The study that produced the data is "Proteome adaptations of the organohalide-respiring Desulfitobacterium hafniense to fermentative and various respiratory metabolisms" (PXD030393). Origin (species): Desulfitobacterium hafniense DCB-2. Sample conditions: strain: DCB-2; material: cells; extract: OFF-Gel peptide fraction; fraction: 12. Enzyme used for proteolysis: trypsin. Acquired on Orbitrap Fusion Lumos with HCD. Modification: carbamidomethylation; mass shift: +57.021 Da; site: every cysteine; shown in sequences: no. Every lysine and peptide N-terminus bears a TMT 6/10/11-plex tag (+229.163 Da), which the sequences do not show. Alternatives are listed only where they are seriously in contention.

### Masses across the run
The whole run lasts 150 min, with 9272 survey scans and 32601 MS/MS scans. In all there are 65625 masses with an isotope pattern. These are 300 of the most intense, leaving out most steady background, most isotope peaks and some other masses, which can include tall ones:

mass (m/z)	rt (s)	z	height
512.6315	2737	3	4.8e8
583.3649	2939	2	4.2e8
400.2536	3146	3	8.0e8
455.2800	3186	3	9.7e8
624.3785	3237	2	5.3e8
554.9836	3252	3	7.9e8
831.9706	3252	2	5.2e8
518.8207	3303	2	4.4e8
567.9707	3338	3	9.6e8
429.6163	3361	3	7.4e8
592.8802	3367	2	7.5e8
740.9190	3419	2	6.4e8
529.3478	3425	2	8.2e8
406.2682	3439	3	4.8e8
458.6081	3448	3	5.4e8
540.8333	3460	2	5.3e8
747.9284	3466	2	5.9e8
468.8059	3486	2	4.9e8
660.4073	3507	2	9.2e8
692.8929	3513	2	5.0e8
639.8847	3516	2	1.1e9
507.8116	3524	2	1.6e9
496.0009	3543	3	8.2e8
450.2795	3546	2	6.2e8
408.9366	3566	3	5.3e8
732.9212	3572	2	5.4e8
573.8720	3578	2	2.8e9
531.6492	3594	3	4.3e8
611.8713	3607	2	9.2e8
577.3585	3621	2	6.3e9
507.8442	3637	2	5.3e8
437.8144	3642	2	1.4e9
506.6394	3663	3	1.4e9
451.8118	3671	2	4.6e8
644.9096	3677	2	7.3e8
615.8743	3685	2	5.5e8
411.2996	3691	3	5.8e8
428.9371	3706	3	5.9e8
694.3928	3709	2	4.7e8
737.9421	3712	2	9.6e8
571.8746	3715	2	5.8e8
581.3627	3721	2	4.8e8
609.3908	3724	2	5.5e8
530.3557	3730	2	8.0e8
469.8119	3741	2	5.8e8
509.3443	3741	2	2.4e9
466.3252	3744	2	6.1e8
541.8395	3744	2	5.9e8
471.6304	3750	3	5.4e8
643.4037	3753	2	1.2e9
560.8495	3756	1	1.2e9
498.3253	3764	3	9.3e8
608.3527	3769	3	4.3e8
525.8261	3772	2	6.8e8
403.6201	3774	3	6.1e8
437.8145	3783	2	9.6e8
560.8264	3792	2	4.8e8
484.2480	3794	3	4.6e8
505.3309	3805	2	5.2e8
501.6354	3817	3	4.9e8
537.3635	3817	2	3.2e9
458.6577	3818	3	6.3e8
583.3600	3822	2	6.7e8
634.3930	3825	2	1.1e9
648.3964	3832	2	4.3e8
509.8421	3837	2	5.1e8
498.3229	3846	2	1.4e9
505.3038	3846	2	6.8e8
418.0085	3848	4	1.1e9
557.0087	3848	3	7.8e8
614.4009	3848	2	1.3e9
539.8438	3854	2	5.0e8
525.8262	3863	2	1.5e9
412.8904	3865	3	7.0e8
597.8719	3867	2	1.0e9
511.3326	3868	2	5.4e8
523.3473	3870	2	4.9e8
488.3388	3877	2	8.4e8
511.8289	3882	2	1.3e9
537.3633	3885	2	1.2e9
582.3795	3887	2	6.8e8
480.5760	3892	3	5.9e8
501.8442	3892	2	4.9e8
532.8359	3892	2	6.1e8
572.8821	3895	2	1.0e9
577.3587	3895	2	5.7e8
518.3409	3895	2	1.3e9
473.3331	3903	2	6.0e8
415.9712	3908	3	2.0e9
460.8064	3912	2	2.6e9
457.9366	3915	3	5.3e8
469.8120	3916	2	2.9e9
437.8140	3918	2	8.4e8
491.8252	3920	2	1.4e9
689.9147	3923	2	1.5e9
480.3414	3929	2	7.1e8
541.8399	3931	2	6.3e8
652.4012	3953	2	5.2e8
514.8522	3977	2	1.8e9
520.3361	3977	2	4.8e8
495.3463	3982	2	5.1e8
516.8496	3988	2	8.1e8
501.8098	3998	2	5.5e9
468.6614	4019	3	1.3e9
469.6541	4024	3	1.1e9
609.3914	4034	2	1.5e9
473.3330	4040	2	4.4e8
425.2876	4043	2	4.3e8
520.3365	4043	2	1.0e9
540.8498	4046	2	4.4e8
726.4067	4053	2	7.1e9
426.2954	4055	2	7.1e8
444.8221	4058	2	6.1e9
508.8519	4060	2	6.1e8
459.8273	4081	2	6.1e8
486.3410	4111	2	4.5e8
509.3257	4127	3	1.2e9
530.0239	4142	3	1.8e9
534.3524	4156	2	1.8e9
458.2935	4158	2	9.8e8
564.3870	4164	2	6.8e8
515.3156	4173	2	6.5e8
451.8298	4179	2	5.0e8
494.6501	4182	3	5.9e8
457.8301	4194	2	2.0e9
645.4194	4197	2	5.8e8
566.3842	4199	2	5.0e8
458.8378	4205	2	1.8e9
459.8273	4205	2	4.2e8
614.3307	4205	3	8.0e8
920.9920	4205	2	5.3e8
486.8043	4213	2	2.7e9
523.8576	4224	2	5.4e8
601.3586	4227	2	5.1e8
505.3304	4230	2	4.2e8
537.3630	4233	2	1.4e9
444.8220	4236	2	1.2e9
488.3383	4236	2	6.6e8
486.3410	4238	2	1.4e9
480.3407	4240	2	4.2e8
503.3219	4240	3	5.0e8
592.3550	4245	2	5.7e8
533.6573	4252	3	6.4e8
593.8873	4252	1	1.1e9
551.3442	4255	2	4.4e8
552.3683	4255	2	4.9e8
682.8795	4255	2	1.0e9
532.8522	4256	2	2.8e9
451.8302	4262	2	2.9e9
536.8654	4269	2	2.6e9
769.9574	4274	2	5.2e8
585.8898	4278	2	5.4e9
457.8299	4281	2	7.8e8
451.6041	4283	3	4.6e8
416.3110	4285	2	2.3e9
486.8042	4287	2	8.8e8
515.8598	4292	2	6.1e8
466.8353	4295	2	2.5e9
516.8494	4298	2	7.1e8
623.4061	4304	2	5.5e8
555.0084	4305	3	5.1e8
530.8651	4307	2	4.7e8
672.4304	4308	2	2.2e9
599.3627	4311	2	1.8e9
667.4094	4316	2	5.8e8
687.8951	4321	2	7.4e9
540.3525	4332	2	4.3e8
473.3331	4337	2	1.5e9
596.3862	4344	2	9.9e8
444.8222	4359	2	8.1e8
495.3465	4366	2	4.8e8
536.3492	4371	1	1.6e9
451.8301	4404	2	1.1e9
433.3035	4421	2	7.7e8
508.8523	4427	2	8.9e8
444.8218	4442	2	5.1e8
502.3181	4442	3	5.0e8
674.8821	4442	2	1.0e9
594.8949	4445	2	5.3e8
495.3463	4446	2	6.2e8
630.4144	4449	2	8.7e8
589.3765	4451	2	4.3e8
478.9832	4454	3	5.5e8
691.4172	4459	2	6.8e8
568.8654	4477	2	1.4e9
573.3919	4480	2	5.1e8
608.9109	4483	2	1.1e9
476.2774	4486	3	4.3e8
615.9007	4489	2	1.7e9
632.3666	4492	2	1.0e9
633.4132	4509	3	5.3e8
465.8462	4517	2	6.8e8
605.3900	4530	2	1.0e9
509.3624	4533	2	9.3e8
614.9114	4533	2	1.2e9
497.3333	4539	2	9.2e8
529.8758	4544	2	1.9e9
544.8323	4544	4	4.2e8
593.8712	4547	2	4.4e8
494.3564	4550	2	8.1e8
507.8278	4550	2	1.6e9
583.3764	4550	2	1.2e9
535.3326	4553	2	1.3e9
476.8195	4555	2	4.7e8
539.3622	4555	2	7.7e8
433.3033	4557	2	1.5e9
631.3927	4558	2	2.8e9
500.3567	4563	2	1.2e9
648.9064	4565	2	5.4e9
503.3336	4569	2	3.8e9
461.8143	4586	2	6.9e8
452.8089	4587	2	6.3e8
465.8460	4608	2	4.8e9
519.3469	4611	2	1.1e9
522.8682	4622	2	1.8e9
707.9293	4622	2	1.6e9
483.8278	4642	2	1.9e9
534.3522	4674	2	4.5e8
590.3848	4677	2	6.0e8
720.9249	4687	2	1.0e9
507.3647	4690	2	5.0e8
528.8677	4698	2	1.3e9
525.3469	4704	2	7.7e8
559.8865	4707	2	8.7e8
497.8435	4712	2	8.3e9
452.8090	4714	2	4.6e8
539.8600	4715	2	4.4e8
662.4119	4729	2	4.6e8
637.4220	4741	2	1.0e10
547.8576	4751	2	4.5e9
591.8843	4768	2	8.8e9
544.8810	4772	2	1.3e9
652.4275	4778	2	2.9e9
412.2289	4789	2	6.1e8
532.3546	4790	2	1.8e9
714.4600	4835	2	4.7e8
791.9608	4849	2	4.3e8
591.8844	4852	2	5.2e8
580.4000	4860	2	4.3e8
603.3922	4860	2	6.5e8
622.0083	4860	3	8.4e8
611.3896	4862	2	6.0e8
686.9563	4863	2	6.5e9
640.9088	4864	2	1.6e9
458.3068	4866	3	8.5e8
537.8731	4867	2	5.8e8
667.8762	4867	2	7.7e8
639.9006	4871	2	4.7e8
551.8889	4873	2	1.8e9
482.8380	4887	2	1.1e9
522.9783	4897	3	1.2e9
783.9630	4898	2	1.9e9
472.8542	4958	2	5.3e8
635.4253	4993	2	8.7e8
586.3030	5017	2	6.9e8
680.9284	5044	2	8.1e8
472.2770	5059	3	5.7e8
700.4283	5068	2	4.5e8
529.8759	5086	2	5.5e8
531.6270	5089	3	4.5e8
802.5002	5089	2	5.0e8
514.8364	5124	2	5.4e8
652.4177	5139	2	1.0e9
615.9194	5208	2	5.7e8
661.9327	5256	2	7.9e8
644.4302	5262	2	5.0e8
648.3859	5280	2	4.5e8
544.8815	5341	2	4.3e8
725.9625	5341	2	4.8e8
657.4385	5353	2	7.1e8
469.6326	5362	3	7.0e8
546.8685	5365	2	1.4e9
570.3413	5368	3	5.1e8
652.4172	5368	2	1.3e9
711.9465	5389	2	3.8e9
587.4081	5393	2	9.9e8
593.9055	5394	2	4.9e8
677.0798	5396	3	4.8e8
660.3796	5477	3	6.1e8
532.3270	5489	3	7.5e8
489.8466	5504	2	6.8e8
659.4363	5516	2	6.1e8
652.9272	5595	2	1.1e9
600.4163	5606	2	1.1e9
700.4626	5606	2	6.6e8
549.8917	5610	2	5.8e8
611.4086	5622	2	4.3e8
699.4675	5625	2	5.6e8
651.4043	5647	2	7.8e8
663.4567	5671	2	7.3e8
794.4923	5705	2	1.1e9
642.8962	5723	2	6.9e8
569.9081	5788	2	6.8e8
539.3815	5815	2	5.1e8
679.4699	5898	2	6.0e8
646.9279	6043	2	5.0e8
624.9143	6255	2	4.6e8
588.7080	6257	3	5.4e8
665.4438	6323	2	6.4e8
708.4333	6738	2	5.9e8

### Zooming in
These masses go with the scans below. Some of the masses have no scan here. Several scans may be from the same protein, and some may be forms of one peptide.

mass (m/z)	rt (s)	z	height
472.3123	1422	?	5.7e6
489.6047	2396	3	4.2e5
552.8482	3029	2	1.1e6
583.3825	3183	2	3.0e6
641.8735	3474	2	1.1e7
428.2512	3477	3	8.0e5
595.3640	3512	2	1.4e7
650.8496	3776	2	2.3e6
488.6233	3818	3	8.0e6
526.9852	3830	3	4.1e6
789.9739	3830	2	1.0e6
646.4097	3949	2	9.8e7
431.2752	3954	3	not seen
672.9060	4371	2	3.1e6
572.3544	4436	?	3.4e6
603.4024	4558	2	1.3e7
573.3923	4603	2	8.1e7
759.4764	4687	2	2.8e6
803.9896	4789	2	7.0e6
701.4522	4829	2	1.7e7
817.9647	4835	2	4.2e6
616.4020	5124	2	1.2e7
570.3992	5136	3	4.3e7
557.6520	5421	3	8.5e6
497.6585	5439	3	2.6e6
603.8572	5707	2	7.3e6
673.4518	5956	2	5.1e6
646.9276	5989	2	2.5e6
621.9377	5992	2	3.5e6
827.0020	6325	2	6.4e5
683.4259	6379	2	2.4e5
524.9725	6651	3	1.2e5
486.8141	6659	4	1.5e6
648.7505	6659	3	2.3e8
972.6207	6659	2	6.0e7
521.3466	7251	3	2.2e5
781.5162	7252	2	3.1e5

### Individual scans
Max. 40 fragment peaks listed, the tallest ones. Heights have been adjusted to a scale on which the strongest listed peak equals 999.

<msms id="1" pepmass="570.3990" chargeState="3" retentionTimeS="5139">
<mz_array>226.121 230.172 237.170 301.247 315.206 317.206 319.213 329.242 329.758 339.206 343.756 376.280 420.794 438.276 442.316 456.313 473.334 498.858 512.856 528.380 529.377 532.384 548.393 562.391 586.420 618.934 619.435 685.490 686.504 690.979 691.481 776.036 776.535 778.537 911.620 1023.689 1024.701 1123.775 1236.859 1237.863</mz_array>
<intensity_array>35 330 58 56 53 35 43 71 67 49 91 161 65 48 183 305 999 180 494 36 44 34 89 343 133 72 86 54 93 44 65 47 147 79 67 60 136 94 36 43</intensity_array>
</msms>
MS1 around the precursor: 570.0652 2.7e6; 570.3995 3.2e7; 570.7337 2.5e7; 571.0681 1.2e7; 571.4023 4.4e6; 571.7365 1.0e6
Possible peptides: {"VKPGALVIPK": "firm, 99%"}
Peak assignments: 473.334 = y2, 512.856 = b6++, 562.391 = b7++, 230.172 = tag ion, 456.313 = b5++, 376.280 = y1, 1024.701 = b6, 586.420 = y3, 1123.775 = b7, 686.504 = b2, 343.756 = b2++, 619.435 = b8++ M+1, 618.934 = b8++, 329.242 = b1, 911.620 = b5, 420.794 = b4++, 691.481 = y9++ M+1, 1023.689 = y8, 237.170 = y2++, 301.247 = a1, 685.490 = y4, 339.206 = internal PGAL, 438.276 = internal PGALV, 690.979 = y9++, 1237.863 = b8 M+1, 1236.859 = b8, 226.121 = internal PGA

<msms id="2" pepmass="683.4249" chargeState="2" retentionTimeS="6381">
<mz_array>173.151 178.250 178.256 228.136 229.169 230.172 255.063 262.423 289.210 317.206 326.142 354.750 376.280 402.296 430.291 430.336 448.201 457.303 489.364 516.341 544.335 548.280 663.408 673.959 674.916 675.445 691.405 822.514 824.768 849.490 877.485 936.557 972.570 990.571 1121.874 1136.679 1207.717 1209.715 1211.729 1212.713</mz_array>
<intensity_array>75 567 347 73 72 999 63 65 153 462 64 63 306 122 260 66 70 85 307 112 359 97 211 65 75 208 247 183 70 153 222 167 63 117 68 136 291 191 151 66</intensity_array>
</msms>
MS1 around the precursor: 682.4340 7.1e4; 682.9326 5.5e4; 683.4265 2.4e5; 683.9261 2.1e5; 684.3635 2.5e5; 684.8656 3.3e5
Possible peptides: {"SINFWLK": "firm, 99%"}
Peak assignments: 230.172 = tag ion, 317.206 = b1, 544.335 = b3, 489.364 = y2, 376.280 = y1, 430.291 = b2, 691.405 = b4, 877.485 = b5, 663.408 = a4, 675.445 = y3, 822.514 = y4, 936.557 = y5, 289.210 = a1, 849.490 = a5, 402.296 = a2, 990.571 = b6, 516.341 = a3, 674.916 = p-NH3++, 228.136 = internal IN, 448.201 = internal NFW

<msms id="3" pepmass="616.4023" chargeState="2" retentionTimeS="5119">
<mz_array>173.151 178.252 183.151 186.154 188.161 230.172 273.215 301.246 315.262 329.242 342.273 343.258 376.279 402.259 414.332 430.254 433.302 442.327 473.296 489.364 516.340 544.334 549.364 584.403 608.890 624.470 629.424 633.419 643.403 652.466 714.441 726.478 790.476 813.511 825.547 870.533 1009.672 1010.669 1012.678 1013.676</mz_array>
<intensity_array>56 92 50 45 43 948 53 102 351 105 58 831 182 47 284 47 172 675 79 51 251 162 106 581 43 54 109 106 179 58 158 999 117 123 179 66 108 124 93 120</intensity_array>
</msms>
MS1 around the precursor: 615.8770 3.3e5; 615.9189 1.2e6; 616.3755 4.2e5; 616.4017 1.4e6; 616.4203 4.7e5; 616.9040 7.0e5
Possible peptides: {"LVPLM[+15.9949]GK": "firm, 99%"}
Peak assignments: 726.478 = y5-CH4SO, 230.172 = tag ion, 343.258 = b1, 442.327 = b2, 584.403 = p-CH4SO++, 315.262 = a1, 414.332 = a2, 516.340 = y3-CH4SO, 376.279 = y1, 825.547 = y6-CH4SO, 433.302 = y2, 790.476 = y5, 629.424 = y4-CH4SO, 652.466 = b4, 624.470 = a4

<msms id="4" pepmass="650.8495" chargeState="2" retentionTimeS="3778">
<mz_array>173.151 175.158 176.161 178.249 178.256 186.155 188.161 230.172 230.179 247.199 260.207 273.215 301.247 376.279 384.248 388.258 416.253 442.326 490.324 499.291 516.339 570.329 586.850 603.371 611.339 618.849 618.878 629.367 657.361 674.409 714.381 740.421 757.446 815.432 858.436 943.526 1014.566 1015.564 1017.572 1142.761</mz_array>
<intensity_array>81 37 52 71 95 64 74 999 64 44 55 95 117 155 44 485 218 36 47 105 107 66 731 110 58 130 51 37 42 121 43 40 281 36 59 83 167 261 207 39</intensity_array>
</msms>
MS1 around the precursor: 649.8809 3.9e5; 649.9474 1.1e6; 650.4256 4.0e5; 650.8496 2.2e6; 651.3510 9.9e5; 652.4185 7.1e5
Possible peptides: {"WM[+15.9949]ASGM[+15.9949]K": "good, 90%"}
Peak assignments: 230.172 = tag ion, 388.258 = a1, 416.253 = b1, 376.279 = y1, 618.849 = p-CH4SO++, 714.381 = b5-CH4SO

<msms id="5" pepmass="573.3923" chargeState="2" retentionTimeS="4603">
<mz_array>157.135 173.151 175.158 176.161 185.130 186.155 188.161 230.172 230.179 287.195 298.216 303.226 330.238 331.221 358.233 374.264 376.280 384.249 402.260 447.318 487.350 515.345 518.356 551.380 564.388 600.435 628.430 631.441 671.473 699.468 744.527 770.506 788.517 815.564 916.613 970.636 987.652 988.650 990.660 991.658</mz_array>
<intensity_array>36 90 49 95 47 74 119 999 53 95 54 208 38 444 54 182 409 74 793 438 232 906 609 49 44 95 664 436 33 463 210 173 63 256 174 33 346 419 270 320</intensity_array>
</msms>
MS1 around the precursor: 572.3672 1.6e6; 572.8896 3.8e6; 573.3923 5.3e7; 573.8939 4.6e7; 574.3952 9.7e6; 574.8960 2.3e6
Possible peptides: {"TALLAAK": "firm, 99%"}
Peak assignments: 230.172 = tag ion, 515.345 = b3, 402.260 = b2, 628.430 = b4, 518.356 = y3, 699.468 = b5, 331.221 = b1, 447.318 = y2, 631.441 = y4, 376.280 = y1, 815.564 = y6, 487.350 = a3, 744.527 = y5, 303.226 = a1, 374.264 = a2, 770.506 = b6, 600.435 = a4, 384.249 = b2-H2O, 298.216 = internal ALL, 185.130 = internal AL, 564.388 = p-H2O++, 157.135 = internal AL-CO, 671.473 = a5

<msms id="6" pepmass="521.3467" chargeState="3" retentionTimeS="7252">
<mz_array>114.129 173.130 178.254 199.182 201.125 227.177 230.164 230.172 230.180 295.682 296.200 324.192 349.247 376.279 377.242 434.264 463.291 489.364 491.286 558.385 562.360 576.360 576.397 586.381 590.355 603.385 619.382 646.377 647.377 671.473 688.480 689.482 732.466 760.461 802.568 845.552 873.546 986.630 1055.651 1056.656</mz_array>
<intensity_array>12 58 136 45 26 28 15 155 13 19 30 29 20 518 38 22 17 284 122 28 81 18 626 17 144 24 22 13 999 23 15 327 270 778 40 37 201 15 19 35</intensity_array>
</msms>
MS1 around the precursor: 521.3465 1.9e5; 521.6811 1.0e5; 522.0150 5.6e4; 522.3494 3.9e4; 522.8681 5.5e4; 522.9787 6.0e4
Possible peptides: {"FGGVGIILSLK": "firm, 99%"}
Peak assignments: 647.377 = b5, 760.461 = b6, 576.397 = y3, 376.279 = y1, 689.482 = y4, 489.364 = y2, 732.466 = a6, 873.546 = b7, 230.172 = tag ion, 590.355 = b4, 491.286 = b3, 562.360 = a4, 173.130 = internal LS-CO, 199.182 = internal II-CO, 802.568 = y5, 377.242 = b1, 845.552 = a7, 558.385 = y3-H2O, 227.177 = internal II, 201.125 = internal LS, 671.473 = y4-H2O, 434.264 = b2, 619.382 = a5, 349.247 = a1, 1055.651 = b9-H2O, 463.291 = a3, 986.630 = b8

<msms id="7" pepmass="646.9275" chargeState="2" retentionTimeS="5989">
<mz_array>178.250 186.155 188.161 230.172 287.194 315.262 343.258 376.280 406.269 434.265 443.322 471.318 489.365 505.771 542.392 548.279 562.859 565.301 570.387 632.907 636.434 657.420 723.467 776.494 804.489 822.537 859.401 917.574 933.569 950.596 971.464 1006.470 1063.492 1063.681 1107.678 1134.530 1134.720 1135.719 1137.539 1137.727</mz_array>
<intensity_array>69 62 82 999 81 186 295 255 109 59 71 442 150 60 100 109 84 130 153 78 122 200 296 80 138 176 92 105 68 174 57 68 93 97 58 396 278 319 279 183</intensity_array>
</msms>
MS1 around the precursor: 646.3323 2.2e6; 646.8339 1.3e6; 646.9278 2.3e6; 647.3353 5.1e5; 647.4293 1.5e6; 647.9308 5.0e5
Possible peptides: {"LQVSFLK": "firm, 99%"}
Peak assignments: 230.172 = tag ion, 471.318 = b2, 723.467 = y4, 343.258 = b1, 376.280 = y1, 657.420 = b4, 315.262 = a1, 822.537 = y5, 950.596 = y6, 570.387 = b3, 489.365 = y2, 804.489 = b5, 636.434 = y3, 917.574 = b6, 542.392 = a3, 776.494 = a5, 443.322 = a2, 933.569 = y6-NH3

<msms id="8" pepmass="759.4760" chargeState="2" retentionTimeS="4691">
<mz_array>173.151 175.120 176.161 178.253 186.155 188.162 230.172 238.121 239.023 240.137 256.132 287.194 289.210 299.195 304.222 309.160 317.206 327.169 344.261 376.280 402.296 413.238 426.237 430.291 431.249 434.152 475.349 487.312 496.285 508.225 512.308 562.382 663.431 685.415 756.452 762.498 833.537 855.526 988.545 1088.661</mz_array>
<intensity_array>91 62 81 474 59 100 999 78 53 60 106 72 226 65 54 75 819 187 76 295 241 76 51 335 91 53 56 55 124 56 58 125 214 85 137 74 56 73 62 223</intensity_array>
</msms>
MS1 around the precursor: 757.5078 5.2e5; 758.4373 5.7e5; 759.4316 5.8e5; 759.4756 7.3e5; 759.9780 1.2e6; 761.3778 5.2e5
Possible peptides: {"SLPGTAVTSVK": "firm, 99%"}
Peak assignments: 230.172 = tag ion, 317.206 = b1, 430.291 = b2, 376.280 = y1, 402.296 = a2, 289.210 = a1, 1088.661 = y9, 663.431 = y4, 327.169 = internal PGTA, 756.452 = b6, 562.382 = y3, 256.132 = internal PGT, 685.415 = b5, 238.121 = internal PGT-H2O, 762.498 = y5, 855.526 = b7, 833.537 = y6, 475.349 = y2, 426.237 = internal PGTAV

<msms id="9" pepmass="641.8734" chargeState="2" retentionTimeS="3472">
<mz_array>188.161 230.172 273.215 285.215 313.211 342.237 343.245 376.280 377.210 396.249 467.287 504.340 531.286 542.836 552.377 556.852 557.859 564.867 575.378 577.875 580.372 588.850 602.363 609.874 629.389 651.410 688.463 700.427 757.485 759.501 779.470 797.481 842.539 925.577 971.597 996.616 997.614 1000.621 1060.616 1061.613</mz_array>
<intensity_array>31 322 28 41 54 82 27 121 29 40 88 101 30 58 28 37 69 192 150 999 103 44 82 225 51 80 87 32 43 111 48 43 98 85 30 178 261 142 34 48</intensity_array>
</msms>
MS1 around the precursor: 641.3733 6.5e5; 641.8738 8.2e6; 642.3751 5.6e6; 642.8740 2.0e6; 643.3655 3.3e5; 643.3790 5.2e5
Possible peptides: {"M[+15.9949]M[+15.9949]ALAQK": "good, 90%"}
Peak assignments: 230.172 = tag ion, 609.874 = p-CH4SO++, 575.378 = y3, 376.280 = y1, 759.501 = y5, 504.340 = y2, 842.539 = y6-CH4SO, 688.463 = y4, 531.286 = b3-CH4SO, 377.210 = b1

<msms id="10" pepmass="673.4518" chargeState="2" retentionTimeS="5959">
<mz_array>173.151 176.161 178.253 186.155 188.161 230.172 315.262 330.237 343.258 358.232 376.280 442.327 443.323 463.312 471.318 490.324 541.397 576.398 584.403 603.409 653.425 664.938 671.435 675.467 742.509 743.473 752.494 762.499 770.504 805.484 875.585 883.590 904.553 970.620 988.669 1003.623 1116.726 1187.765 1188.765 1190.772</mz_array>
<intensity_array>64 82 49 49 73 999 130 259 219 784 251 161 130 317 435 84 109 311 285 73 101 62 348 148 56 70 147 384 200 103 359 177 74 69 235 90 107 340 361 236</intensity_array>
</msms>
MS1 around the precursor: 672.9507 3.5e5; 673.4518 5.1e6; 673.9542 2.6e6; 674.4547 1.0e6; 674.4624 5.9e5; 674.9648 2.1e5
Possible peptides: {"QILSVLSK": "firm, 99%"}
Peak assignments: 230.172 = tag ion, 358.232 = b1, 471.318 = b2, 762.499 = y5, 875.585 = y6, 671.435 = b4, 463.312 = y2, 576.398 = y3, 584.403 = b3, 330.237 = a1, 376.280 = y1, 988.669 = y7, 770.504 = b5, 883.590 = b6, 675.467 = y4, 752.494 = b5-H2O, 443.323 = a2, 653.425 = b4-H2O, 970.620 = b7, 664.938 = p-NH3++, 742.509 = a5

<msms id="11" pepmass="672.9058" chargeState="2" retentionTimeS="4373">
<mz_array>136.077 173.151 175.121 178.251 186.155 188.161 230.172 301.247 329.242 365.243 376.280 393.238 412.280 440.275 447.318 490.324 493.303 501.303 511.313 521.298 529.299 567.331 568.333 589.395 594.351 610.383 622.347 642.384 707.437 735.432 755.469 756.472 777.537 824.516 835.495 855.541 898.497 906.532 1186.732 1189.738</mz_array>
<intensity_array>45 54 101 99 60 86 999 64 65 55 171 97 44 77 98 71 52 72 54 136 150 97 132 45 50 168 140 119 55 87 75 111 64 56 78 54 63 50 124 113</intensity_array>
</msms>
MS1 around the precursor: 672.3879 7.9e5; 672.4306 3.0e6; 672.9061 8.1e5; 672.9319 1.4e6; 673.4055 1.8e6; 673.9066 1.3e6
Possible peptides: {"YQTIYAK": "firm, 99%"}
Peak assignments: 230.172 = tag ion, 376.280 = y1, 610.383 = y3, 622.347 = b3, 521.298 = b2, 447.318 = y2, 393.238 = b1, 735.432 = b4, 898.497 = b5, 824.516 = y5, 365.243 = a1, 707.437 = a4, 493.303 = a2, 594.351 = a3, 136.077 = Imm-Y

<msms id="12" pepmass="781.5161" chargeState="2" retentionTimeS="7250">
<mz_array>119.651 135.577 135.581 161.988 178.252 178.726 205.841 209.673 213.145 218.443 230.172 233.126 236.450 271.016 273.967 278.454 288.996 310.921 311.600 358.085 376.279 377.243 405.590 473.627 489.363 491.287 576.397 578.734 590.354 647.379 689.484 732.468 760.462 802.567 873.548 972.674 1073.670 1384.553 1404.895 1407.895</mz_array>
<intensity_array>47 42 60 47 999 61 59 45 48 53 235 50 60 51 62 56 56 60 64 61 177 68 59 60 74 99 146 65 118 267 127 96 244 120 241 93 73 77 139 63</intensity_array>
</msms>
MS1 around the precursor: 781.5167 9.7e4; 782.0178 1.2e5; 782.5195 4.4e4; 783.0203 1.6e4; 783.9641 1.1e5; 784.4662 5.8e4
The same neutral mass as scan 6, in a different charge state and at about the same time. Shared peaks include that scan's b5, b6, b7, y1, y2, y3, y4 and y5.
Possible peptides: {"FGGVGIILSLK": "firm, 99%"}
Peak assignments: 647.379 = b5, 760.462 = b6, 873.548 = b7, 230.172 = tag ion, 376.279 = y1, 576.397 = y3, 689.484 = y4, 802.567 = y5, 590.354 = b4, 491.287 = b3, 732.468 = a6, 972.674 = y7, 489.363 = y2, 1073.670 = b9, 377.243 = b1

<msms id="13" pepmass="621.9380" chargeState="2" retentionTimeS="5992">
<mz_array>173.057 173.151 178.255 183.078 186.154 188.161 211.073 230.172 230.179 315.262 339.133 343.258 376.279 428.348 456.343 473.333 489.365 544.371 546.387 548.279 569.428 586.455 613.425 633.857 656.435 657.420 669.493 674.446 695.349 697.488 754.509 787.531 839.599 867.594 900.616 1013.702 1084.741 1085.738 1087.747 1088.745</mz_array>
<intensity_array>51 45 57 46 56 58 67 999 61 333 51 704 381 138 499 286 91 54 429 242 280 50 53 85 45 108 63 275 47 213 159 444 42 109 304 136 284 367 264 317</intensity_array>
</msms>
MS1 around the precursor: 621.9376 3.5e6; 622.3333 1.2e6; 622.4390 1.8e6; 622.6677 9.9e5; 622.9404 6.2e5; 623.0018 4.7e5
Possible peptides: {"LILQGLK": "firm, 99%"}
Peak assignments: 230.172 = tag ion, 343.258 = b1, 456.343 = b2, 787.531 = y5, 546.387 = y3, 376.279 = y1, 315.262 = a1, 900.616 = y6, 569.428 = b3, 674.446 = y4, 697.488 = b4, 754.509 = b5, 428.348 = a2, 867.594 = b6, 657.420 = y4-NH3, 489.365 = y2, 669.493 = a4, 613.425 = p-NH3++, 656.435 = y4-H2O, 839.599 = a6

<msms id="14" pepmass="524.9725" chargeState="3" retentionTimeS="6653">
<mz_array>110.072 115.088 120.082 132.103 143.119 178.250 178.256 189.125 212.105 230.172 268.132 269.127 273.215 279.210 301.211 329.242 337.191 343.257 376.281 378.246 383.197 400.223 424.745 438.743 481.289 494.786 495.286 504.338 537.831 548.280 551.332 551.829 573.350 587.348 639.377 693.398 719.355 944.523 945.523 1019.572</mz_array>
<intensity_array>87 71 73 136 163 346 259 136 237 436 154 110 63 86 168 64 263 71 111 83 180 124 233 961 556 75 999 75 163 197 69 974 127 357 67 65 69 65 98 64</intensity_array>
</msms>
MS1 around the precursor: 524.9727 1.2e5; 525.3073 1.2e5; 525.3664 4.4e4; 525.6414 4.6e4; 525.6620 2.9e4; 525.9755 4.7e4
Possible peptides: not identified

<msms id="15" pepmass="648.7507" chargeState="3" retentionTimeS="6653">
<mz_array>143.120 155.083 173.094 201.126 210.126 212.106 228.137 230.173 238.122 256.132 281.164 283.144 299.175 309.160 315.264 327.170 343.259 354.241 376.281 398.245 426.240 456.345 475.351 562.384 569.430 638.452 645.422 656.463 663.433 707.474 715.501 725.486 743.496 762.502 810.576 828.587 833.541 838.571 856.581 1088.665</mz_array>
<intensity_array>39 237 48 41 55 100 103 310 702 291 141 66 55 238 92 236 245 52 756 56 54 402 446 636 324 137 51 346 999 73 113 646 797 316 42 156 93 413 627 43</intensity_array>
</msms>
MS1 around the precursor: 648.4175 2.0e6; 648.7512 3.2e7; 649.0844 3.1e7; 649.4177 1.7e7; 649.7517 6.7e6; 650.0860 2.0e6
Against scan 8, the neutral mass is about 426.29 Da heavier. Recurring here: that scan's y1, y2, y3, y4, y5, y6 and y9. Shifted by that mass: that scan's b1 to 743.496 (b5 here), b2 to 856.581 (b6 here).
Possible peptides: {"ILLSSLPGTAVTSVK": "firm, 99%"}
Peak assignments: 663.433 = y4, 743.496 = b5, 376.281 = y1, 238.122 = internal PGT-H2O, 725.486 = b5-H2O, 562.384 = y3, 856.581 = b6, 475.351 = y2, 838.571 = b6-H2O, 456.345 = b2, 656.463 = b4, 569.430 = b3, 762.502 = y5, 230.173 = tag ion, 256.132 = internal PGT, 343.259 = b1, 155.083 = internal PG, 327.170 = internal PGTA, 828.587 = a6, 638.452 = b4-H2O, 715.501 = a5, 833.541 = y6, 315.264 = a1, 426.240 = internal PGTAV, 645.422 = y4-H2O, 173.094 = internal TA, 1088.665 = y9, 201.126 = internal LS

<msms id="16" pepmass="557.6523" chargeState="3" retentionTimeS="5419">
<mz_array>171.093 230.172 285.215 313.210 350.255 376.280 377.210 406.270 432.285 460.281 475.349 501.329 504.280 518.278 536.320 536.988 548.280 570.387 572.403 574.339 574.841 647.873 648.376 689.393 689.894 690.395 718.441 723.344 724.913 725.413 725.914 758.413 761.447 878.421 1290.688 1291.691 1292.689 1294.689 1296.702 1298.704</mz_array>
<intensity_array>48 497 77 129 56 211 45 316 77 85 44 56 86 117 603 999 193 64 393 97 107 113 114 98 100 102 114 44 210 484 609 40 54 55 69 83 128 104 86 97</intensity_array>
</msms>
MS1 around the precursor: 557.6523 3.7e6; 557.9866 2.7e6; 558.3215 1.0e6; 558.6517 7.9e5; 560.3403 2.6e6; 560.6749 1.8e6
Possible peptides: unknown

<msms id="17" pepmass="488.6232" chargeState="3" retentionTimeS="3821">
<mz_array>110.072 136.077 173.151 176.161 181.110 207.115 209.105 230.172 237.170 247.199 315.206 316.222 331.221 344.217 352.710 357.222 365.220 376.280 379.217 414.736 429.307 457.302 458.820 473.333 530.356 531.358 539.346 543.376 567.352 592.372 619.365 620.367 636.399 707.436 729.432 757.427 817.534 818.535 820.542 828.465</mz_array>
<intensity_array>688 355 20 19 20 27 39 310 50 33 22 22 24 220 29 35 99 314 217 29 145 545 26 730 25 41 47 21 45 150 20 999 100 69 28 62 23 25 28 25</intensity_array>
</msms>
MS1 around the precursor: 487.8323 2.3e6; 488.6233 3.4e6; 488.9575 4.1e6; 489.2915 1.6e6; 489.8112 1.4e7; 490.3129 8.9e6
Possible peptides: {"NLYHAYPK": "firm, 99%"}
Peak assignments: 620.367 = b3, 473.333 = y2, 110.072 = Imm-H, 457.302 = b2, 136.077 = Imm-Y, 376.280 = y1, 230.172 = tag ion, 344.217 = b1, 379.217 = b4++, 592.372 = a3, 429.307 = a2, 636.399 = y3, 707.436 = y4, 757.427 = b4, 237.170 = y2++, 209.105 = internal HA, 414.736 = b5++, 729.432 = a4, 828.465 = b5, 316.222 = a1, 181.110 = internal HA-CO

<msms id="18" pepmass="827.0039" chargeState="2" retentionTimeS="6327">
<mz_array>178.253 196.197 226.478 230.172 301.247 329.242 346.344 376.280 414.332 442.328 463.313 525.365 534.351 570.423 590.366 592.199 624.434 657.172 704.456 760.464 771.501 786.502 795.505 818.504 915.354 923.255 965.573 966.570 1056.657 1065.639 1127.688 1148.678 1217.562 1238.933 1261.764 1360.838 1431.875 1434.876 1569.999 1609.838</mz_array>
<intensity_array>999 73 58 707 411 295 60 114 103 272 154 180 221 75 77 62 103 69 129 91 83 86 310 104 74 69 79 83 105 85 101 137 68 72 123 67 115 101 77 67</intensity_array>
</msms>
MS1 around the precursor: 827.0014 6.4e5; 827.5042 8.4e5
Possible peptides: {"VLM[+15.9949]VFNGIASK": "firm, 99%"}
Peak assignments: 230.172 = tag ion, 301.247 = a1, 329.242 = b1, 442.328 = b2, 534.351 = y3, 525.365 = b3-CH4SO, 463.313 = y2, 704.456 = y5, 376.280 = y1, 818.504 = y6, 414.332 = a2, 624.434 = b4-CH4SO, 966.570 = y7 M+1, 771.501 = b5-CH4SO, 965.573 = y7

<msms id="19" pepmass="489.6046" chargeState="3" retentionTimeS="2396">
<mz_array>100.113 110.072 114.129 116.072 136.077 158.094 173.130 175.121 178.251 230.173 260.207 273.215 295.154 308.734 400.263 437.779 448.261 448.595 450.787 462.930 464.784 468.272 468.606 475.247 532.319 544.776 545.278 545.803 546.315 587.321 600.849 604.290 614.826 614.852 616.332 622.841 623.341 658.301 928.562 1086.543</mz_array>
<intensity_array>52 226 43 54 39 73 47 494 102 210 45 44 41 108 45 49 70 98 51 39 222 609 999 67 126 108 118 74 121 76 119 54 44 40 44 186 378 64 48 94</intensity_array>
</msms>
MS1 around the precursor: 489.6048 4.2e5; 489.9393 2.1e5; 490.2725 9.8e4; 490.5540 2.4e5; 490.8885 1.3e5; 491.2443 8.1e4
Possible peptides: {"M[+15.9949]KEEYHR": "firm, 98%"}
Peak assignments: 175.121 = y1, 110.072 = Imm-H, 545.803 = y6++, 158.094 = y1-NH3, 475.247 = y3, 604.290 = y4, 295.154 = y2-NH3, 136.077 = Imm-Y

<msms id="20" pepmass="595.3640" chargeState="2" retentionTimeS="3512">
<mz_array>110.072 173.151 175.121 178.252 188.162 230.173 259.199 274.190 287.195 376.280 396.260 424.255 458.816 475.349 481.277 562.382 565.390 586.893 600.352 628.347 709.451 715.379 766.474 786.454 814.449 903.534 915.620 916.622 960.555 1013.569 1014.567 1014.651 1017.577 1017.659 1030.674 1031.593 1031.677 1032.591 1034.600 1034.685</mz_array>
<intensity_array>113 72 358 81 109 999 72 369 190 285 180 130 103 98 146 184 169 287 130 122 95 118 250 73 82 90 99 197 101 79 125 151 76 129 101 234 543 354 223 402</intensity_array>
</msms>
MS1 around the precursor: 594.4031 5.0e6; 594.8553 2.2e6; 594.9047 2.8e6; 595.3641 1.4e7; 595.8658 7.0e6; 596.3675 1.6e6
Possible peptides: {"GHGFSVK": "firm, 99%"}
Peak assignments: 230.173 = tag ion, 376.280 = y1, 766.474 = y5, 287.195 = b1, 562.382 = y3, 396.260 = a2, 481.277 = b3, 424.255 = b2, 600.352 = a4, 628.347 = b4, 715.379 = b5, 110.072 = Imm-H, 475.349 = y2, 709.451 = y4, 903.534 = y6, 814.449 = b6, 786.454 = a6, 259.199 = a1

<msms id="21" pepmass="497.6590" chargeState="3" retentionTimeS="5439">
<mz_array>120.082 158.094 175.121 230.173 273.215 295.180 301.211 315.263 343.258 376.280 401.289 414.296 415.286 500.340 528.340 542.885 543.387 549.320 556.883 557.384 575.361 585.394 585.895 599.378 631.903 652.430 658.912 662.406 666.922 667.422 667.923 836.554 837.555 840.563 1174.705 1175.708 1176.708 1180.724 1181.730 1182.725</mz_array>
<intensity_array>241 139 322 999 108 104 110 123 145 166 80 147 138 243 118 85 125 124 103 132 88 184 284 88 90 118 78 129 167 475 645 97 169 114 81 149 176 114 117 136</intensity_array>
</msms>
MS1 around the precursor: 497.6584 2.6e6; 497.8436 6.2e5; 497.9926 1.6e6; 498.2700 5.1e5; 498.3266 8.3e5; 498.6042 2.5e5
Possible peptides: {"LKELGLGFR": "firm, 99%"}
Peak assignments: 230.173 = tag ion, 175.121 = y1, 500.340 = b5++, 120.082 = Imm-F, 585.394 = b7++, 343.258 = b1, 158.094 = y1-NH3, 415.286 = b3++, 557.384 = b6++ M+1, 662.406 = y6, 549.320 = y5, 315.263 = a1, 556.883 = b6++

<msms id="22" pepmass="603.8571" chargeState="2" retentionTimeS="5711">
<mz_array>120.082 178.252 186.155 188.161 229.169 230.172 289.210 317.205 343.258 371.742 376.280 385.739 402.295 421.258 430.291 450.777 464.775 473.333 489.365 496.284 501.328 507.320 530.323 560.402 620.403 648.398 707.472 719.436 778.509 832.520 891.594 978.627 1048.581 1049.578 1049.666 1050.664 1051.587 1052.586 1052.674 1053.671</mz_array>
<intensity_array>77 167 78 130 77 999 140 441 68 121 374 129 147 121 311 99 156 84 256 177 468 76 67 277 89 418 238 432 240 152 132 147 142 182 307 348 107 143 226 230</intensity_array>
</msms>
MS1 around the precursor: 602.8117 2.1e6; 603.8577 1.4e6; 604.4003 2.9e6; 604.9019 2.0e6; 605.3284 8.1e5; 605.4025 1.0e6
Possible peptides: not identified

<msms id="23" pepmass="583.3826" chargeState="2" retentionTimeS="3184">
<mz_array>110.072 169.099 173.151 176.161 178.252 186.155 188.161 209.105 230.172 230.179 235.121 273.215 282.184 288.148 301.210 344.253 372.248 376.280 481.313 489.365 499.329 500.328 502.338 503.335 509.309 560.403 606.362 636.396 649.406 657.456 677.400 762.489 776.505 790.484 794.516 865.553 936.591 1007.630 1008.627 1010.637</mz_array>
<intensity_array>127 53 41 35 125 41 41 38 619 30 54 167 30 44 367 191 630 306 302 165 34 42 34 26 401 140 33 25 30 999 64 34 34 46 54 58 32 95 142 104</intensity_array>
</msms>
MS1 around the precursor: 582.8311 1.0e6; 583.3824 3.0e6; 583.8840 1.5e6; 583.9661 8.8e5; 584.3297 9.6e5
Possible peptides: {"AAHPALK": "firm, 99%"}
Peak assignments: 657.456 = y4, 372.248 = b2, 230.172 = tag ion, 509.309 = b3, 301.210 = b1, 376.280 = y1, 481.313 = a3, 344.253 = a2, 273.215 = a1, 489.365 = y2, 560.403 = y3, 110.072 = Imm-H, 677.400 = b5, 865.553 = y6, 235.121 = internal HP, 794.516 = y5, 169.099 = internal PA, 790.484 = b6, 209.105 = internal AH, 762.489 = a6, 606.362 = b4, 282.184 = internal PAL, 649.406 = a5

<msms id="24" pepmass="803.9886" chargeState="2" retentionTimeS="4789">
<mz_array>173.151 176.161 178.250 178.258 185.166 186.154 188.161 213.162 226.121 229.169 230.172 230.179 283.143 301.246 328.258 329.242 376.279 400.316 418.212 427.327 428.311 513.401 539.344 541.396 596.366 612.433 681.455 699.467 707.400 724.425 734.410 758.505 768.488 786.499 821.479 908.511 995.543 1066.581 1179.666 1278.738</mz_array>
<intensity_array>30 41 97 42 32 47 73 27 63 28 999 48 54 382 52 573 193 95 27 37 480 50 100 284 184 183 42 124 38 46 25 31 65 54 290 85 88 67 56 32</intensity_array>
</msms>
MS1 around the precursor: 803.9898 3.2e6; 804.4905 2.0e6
Possible peptides: {"VVLASSPQGYK": "firm, 99%"}
Peak assignments: 230.172 = tag ion, 329.242 = b1, 428.311 = b2, 301.246 = a1, 821.479 = y5, 541.396 = b3, 376.279 = y1, 596.366 = y3, 612.433 = b4, 699.467 = b5, 539.344 = y2, 400.316 = a2, 995.543 = y7, 908.511 = y6, 1066.581 = y8, 768.488 = b6-H2O, 226.121 = internal PQ, 1179.666 = y9, 786.499 = b6, 283.143 = internal PQG, 513.401 = a3, 724.425 = y4, 681.455 = b5-H2O, 707.400 = y4-NH3, 1278.738 = y10, 185.166 = internal VL-CO, 758.505 = a6, 213.162 = internal VL

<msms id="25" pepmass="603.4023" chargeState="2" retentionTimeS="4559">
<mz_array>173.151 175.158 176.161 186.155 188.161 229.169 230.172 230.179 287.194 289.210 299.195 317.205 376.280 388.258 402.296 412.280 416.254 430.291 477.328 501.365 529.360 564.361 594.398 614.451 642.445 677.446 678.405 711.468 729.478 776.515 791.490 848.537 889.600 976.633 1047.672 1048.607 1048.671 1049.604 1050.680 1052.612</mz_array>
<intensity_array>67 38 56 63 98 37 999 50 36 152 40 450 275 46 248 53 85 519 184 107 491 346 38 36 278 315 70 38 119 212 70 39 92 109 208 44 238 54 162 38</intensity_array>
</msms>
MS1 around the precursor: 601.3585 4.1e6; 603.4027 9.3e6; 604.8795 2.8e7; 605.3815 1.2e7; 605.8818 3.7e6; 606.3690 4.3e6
Possible peptides: {"SIVLSTK": "firm, 99%"}
Peak assignments: 230.172 = tag ion, 430.291 = b2, 529.360 = b3, 317.205 = b1, 564.361 = y3, 677.446 = y4, 642.445 = b4, 376.280 = y1, 402.296 = a2, 776.515 = y5, 477.328 = y2, 289.210 = a1, 729.478 = b5, 501.365 = a3, 889.600 = y6, 412.280 = b2-H2O, 594.398 = p-H2O++, 711.468 = b5-H2O, 614.451 = a4

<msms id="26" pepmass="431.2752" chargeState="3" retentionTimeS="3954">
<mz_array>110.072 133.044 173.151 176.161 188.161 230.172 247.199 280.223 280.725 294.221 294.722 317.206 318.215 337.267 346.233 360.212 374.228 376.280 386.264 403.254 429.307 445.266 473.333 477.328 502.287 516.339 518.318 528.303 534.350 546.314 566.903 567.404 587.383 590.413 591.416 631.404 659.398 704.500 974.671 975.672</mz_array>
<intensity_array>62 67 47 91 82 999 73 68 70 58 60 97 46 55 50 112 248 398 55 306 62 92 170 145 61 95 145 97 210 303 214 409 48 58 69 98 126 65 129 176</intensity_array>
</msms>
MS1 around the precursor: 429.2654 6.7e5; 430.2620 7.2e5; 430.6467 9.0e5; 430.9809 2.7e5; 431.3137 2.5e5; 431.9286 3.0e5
Possible peptides: {"GTGTLVGTK": "firm, 99%"}
Peak assignments: 230.172 = tag ion, 376.280 = y1, 546.314 = b4, 534.350 = y3, 518.318 = a4, 477.328 = y2, 659.398 = b5, 631.404 = a5, 528.303 = b4-H2O, 516.339 = y3-H2O, 445.266 = b3

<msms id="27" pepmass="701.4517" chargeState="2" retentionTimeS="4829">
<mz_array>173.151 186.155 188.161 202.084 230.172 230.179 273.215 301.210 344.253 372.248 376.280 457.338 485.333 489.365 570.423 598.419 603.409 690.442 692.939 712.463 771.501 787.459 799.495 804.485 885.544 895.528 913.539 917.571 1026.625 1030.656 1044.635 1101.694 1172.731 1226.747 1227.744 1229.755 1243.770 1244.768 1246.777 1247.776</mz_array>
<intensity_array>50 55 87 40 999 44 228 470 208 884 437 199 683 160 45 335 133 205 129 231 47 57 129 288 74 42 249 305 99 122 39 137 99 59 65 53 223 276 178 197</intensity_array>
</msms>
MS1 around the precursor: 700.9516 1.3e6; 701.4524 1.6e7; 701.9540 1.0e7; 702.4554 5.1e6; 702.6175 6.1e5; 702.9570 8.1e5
Possible peptides: {"LQQNLISK": "speculative, 30%", "LQQNLSIK": "speculative, 15%"}
Two adjacent residues could be the other way round.
Peak assignments for the leading candidate: 230.172 = tag ion, 376.280 = y1, 692.939 = p-NH3++, 1026.625 = b7

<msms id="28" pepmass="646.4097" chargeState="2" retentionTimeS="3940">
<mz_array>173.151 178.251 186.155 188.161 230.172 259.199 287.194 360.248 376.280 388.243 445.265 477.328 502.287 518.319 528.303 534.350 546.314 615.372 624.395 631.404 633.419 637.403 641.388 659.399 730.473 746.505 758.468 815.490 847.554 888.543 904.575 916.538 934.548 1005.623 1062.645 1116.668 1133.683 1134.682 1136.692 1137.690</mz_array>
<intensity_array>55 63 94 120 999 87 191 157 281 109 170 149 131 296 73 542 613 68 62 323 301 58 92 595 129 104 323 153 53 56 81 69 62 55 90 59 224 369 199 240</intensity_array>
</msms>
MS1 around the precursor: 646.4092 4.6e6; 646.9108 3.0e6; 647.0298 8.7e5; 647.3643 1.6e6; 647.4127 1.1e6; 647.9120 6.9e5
The same neutral mass as scan 26, in a different charge state and at about the same time. Recurring here: that scan's b3, b4, b5, y1, y2 and y3.
Possible peptides: {"GTGTLVGTK": "firm, 99%"}
Peak assignments: 230.172 = tag ion, 546.314 = b4, 659.399 = b5, 534.350 = y3, 631.404 = a5, 758.468 = b6, 633.419 = y4, 518.319 = a4, 376.280 = y1, 287.194 = b1, 445.265 = b3, 360.248 = a2, 815.490 = b7, 477.328 = y2, 730.473 = a6, 388.243 = b2, 746.505 = y5, 641.388 = b5-H2O, 259.199 = a1, 904.575 = y7, 528.303 = b4-H2O, 916.538 = b8, 637.403 = p-H2O++, 888.543 = a8, 1005.623 = y8, 847.554 = y6

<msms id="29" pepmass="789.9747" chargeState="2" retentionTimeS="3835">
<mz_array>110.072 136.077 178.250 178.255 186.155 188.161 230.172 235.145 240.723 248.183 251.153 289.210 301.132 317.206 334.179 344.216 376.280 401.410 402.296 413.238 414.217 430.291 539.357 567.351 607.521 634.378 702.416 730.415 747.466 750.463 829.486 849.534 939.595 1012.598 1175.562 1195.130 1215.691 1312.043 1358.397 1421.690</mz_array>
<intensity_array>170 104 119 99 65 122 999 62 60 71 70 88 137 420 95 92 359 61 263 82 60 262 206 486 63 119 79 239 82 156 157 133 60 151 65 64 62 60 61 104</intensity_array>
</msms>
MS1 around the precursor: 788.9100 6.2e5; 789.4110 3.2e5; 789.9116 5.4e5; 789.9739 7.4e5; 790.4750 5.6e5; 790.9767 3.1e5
Possible peptides: {"SIHYVSSTVK": "firm, 99%"}
Peak assignments: 230.172 = tag ion, 567.351 = b3, 317.206 = b1, 376.280 = y1, 402.296 = a2, 430.291 = b2, 730.415 = b4, 539.357 = a3, 110.072 = Imm-H, 829.486 = b5, 750.463 = y5, 1012.598 = y7, 301.132 = internal HY, 849.534 = y6, 136.077 = Imm-Y, 289.210 = a1, 702.416 = a4, 251.153 = internal IH, 414.217 = internal IHY

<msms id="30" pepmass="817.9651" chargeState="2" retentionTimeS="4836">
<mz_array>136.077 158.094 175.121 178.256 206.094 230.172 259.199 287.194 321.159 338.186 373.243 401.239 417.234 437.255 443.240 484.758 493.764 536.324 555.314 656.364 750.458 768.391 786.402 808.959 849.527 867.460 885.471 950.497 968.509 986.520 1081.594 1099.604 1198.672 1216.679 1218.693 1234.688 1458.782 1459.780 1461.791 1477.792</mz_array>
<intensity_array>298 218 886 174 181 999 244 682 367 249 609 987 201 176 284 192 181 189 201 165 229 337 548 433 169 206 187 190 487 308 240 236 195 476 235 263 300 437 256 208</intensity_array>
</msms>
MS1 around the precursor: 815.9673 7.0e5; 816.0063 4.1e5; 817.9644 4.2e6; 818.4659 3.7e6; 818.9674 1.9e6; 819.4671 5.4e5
Possible peptides: no confident match

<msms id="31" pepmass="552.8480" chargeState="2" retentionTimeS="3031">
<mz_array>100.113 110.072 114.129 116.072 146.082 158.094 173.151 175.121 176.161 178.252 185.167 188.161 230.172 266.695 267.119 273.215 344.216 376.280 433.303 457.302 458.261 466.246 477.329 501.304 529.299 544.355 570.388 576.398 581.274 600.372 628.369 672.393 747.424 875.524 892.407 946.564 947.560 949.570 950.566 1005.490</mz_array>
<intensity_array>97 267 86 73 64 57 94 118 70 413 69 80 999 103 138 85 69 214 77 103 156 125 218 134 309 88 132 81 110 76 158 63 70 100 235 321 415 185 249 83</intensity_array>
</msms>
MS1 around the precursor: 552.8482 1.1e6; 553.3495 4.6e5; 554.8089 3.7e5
Possible peptides: {"GGNAVTK": "firm, 99%"}
Peak assignments: 230.172 = tag ion, 529.299 = b4, 477.329 = y2, 376.280 = y1, 628.369 = b5, 458.261 = b3, 501.304 = a4, 576.398 = y3, 600.372 = a5, 344.216 = b2

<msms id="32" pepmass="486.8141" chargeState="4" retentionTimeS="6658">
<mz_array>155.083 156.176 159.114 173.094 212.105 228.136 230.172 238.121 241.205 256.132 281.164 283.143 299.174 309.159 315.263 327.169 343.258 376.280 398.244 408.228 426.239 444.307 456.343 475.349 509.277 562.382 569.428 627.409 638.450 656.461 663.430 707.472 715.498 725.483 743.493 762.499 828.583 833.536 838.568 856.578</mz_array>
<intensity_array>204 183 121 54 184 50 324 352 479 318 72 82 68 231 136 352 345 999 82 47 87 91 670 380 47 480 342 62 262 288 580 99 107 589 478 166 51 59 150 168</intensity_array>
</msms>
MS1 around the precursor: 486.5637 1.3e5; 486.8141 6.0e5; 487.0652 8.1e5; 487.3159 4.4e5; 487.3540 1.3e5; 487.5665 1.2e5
The same neutral mass as scan 15, in a different charge state and at about the same time. Shared peaks include that scan's b5, b6, y1, y2, y3, y4, y5 and y6.
Possible peptides: {"ILLSSLPGTAVTSVK": "firm, 99%"}
Peak assignments: 376.280 = y1, 456.343 = b2, 725.483 = b5-H2O, 663.430 = y4, 562.382 = y3, 743.493 = b5, 475.349 = y2, 238.121 = internal PGT-H2O, 327.169 = internal PGTA, 343.258 = b1, 569.428 = b3, 230.172 = tag ion, 256.132 = internal PGT, 656.461 = b4, 638.450 = b4-H2O, 155.083 = internal PG, 856.578 = b6, 762.499 = y5, 838.568 = b6-H2O, 315.263 = a1, 715.498 = a5, 426.239 = internal PGTAV, 833.536 = y6, 173.094 = internal TA, 828.583 = a6

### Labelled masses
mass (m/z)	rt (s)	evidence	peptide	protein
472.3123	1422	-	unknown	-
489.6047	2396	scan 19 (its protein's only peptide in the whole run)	M[+15.9949]KEEYHR	Iron (Metal) dependent repressor, DtxR family (B8FQ14) (rests on one peptide)
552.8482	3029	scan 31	GGNAVTK	Carboxyl-terminal protease (B8FYY2)
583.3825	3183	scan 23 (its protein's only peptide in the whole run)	AAHPALK	Stage 0 sporulation protein A homolog (B8FY64) (rests on one peptide)
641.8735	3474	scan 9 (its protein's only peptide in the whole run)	M[+15.9949]M[+15.9949]ALAQK	Methyltransferase type 12 (B8FRY0) (rests on one peptide)
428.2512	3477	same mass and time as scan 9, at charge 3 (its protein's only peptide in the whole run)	M[+15.9949]M[+15.9949]ALAQK	Methyltransferase type 12 (B8FRY0) (rests on one peptide)
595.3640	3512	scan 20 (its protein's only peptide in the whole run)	GHGFSVK	Uncharacterized protein (B8G2L5) (rests on one peptide)
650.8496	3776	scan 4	WM[+15.9949]ASGM[+15.9949]K	mfd
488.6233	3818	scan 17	NLYHAYPK	DUF3800 domain-containing protein (B8FRC6)
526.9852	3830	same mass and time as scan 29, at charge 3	SIHYVSSTVK	Peptidase U32 (B8FQB5)
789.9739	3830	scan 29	SIHYVSSTVK	Peptidase U32 (B8FQB5)
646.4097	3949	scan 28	GTGTLVGTK	Carboxyl-terminal protease (B8FYY2)
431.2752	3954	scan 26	GTGTLVGTK	Carboxyl-terminal protease (B8FYY2)
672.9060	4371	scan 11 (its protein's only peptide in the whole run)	YQTIYAK	queA (rests on one peptide)
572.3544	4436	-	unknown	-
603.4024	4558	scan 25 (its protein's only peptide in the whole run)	SIVLSTK	recF (rests on one peptide)
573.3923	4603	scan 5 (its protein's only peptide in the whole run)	TALLAAK	Agmatinase (Q251M0) (rests on one peptide)
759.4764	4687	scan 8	SLPGTAVTSVK	rpoA
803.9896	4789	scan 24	VVLASSPQGYK	DUF3800 domain-containing protein (B8FRC6)
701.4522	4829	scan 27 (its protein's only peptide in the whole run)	LQQNLISK (only a guess)	Transcriptional regulator, XRE family (B8G0P1), if the peptide is right (rests on one peptide)
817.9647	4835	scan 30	unknown	-
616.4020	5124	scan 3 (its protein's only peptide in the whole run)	LVPLM[+15.9949]GK	menG (rests on one peptide)
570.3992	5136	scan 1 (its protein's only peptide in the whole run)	VKPGALVIPK	Citryl-CoA lyase (B8FTX2) (rests on one peptide)
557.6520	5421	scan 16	unknown	-
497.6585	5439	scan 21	LKELGLGFR	rpoA
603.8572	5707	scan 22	unknown	-
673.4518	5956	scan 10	QILSVLSK	DUF3800 domain-containing protein (B8FRC6)
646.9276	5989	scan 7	LQVSFLK	DUF3800 domain-containing protein (B8FRC6)
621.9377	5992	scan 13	LILQGLK	mfd
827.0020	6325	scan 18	VLM[+15.9949]VFNGIASK	mfd
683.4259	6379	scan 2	SINFWLK	Peptidase U32 (B8FQB5)
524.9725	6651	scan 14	unknown	-
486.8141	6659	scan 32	ILLSSLPGTAVTSVK	rpoA
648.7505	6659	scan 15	ILLSSLPGTAVTSVK	rpoA
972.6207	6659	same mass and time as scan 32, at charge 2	ILLSSLPGTAVTSVK	rpoA
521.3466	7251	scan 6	FGGVGIILSLK	Carboxyl-terminal protease (B8FYY2)
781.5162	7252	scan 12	FGGVGIILSLK	Carboxyl-terminal protease (B8FYY2)

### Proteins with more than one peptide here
- Scans 2 and 29: 2 peptides of Peptidase U32 (Dhaf_3558, B8FQB5). These scans cover residues 132-138 and 260-269 of its 430 residues.
- Scans 4, 13 and 18: 3 peptides of Transcription-repair-coupling factor (mfd, B8FZB7). These scans cover residues 741-747, 1110-1116 and 1184-1194 of its 1197 residues.
- Scans 6, 12, 26, 28 and 31: 3 peptides of Carboxyl-terminal protease (Dhaf_4739, B8FYY2). These scans cover residues 100-110, 269-275 and 309-317 of its 395 residues.
- Scans 7, 10, 17 and 24: 4 peptides of DUF3800 domain-containing protein (Dhaf_2004, B8FRC6). These scans cover residues 123-130, 259-265, 284-291 and 315-325 of its 382 residues.
- Scans 8, 15, 21 and 32: 3 peptides of DNA-directed RNA polymerase subunit alpha (rpoA, B8G1Z4). These scans cover residues 43-57 and 303-311 of its 315 residues.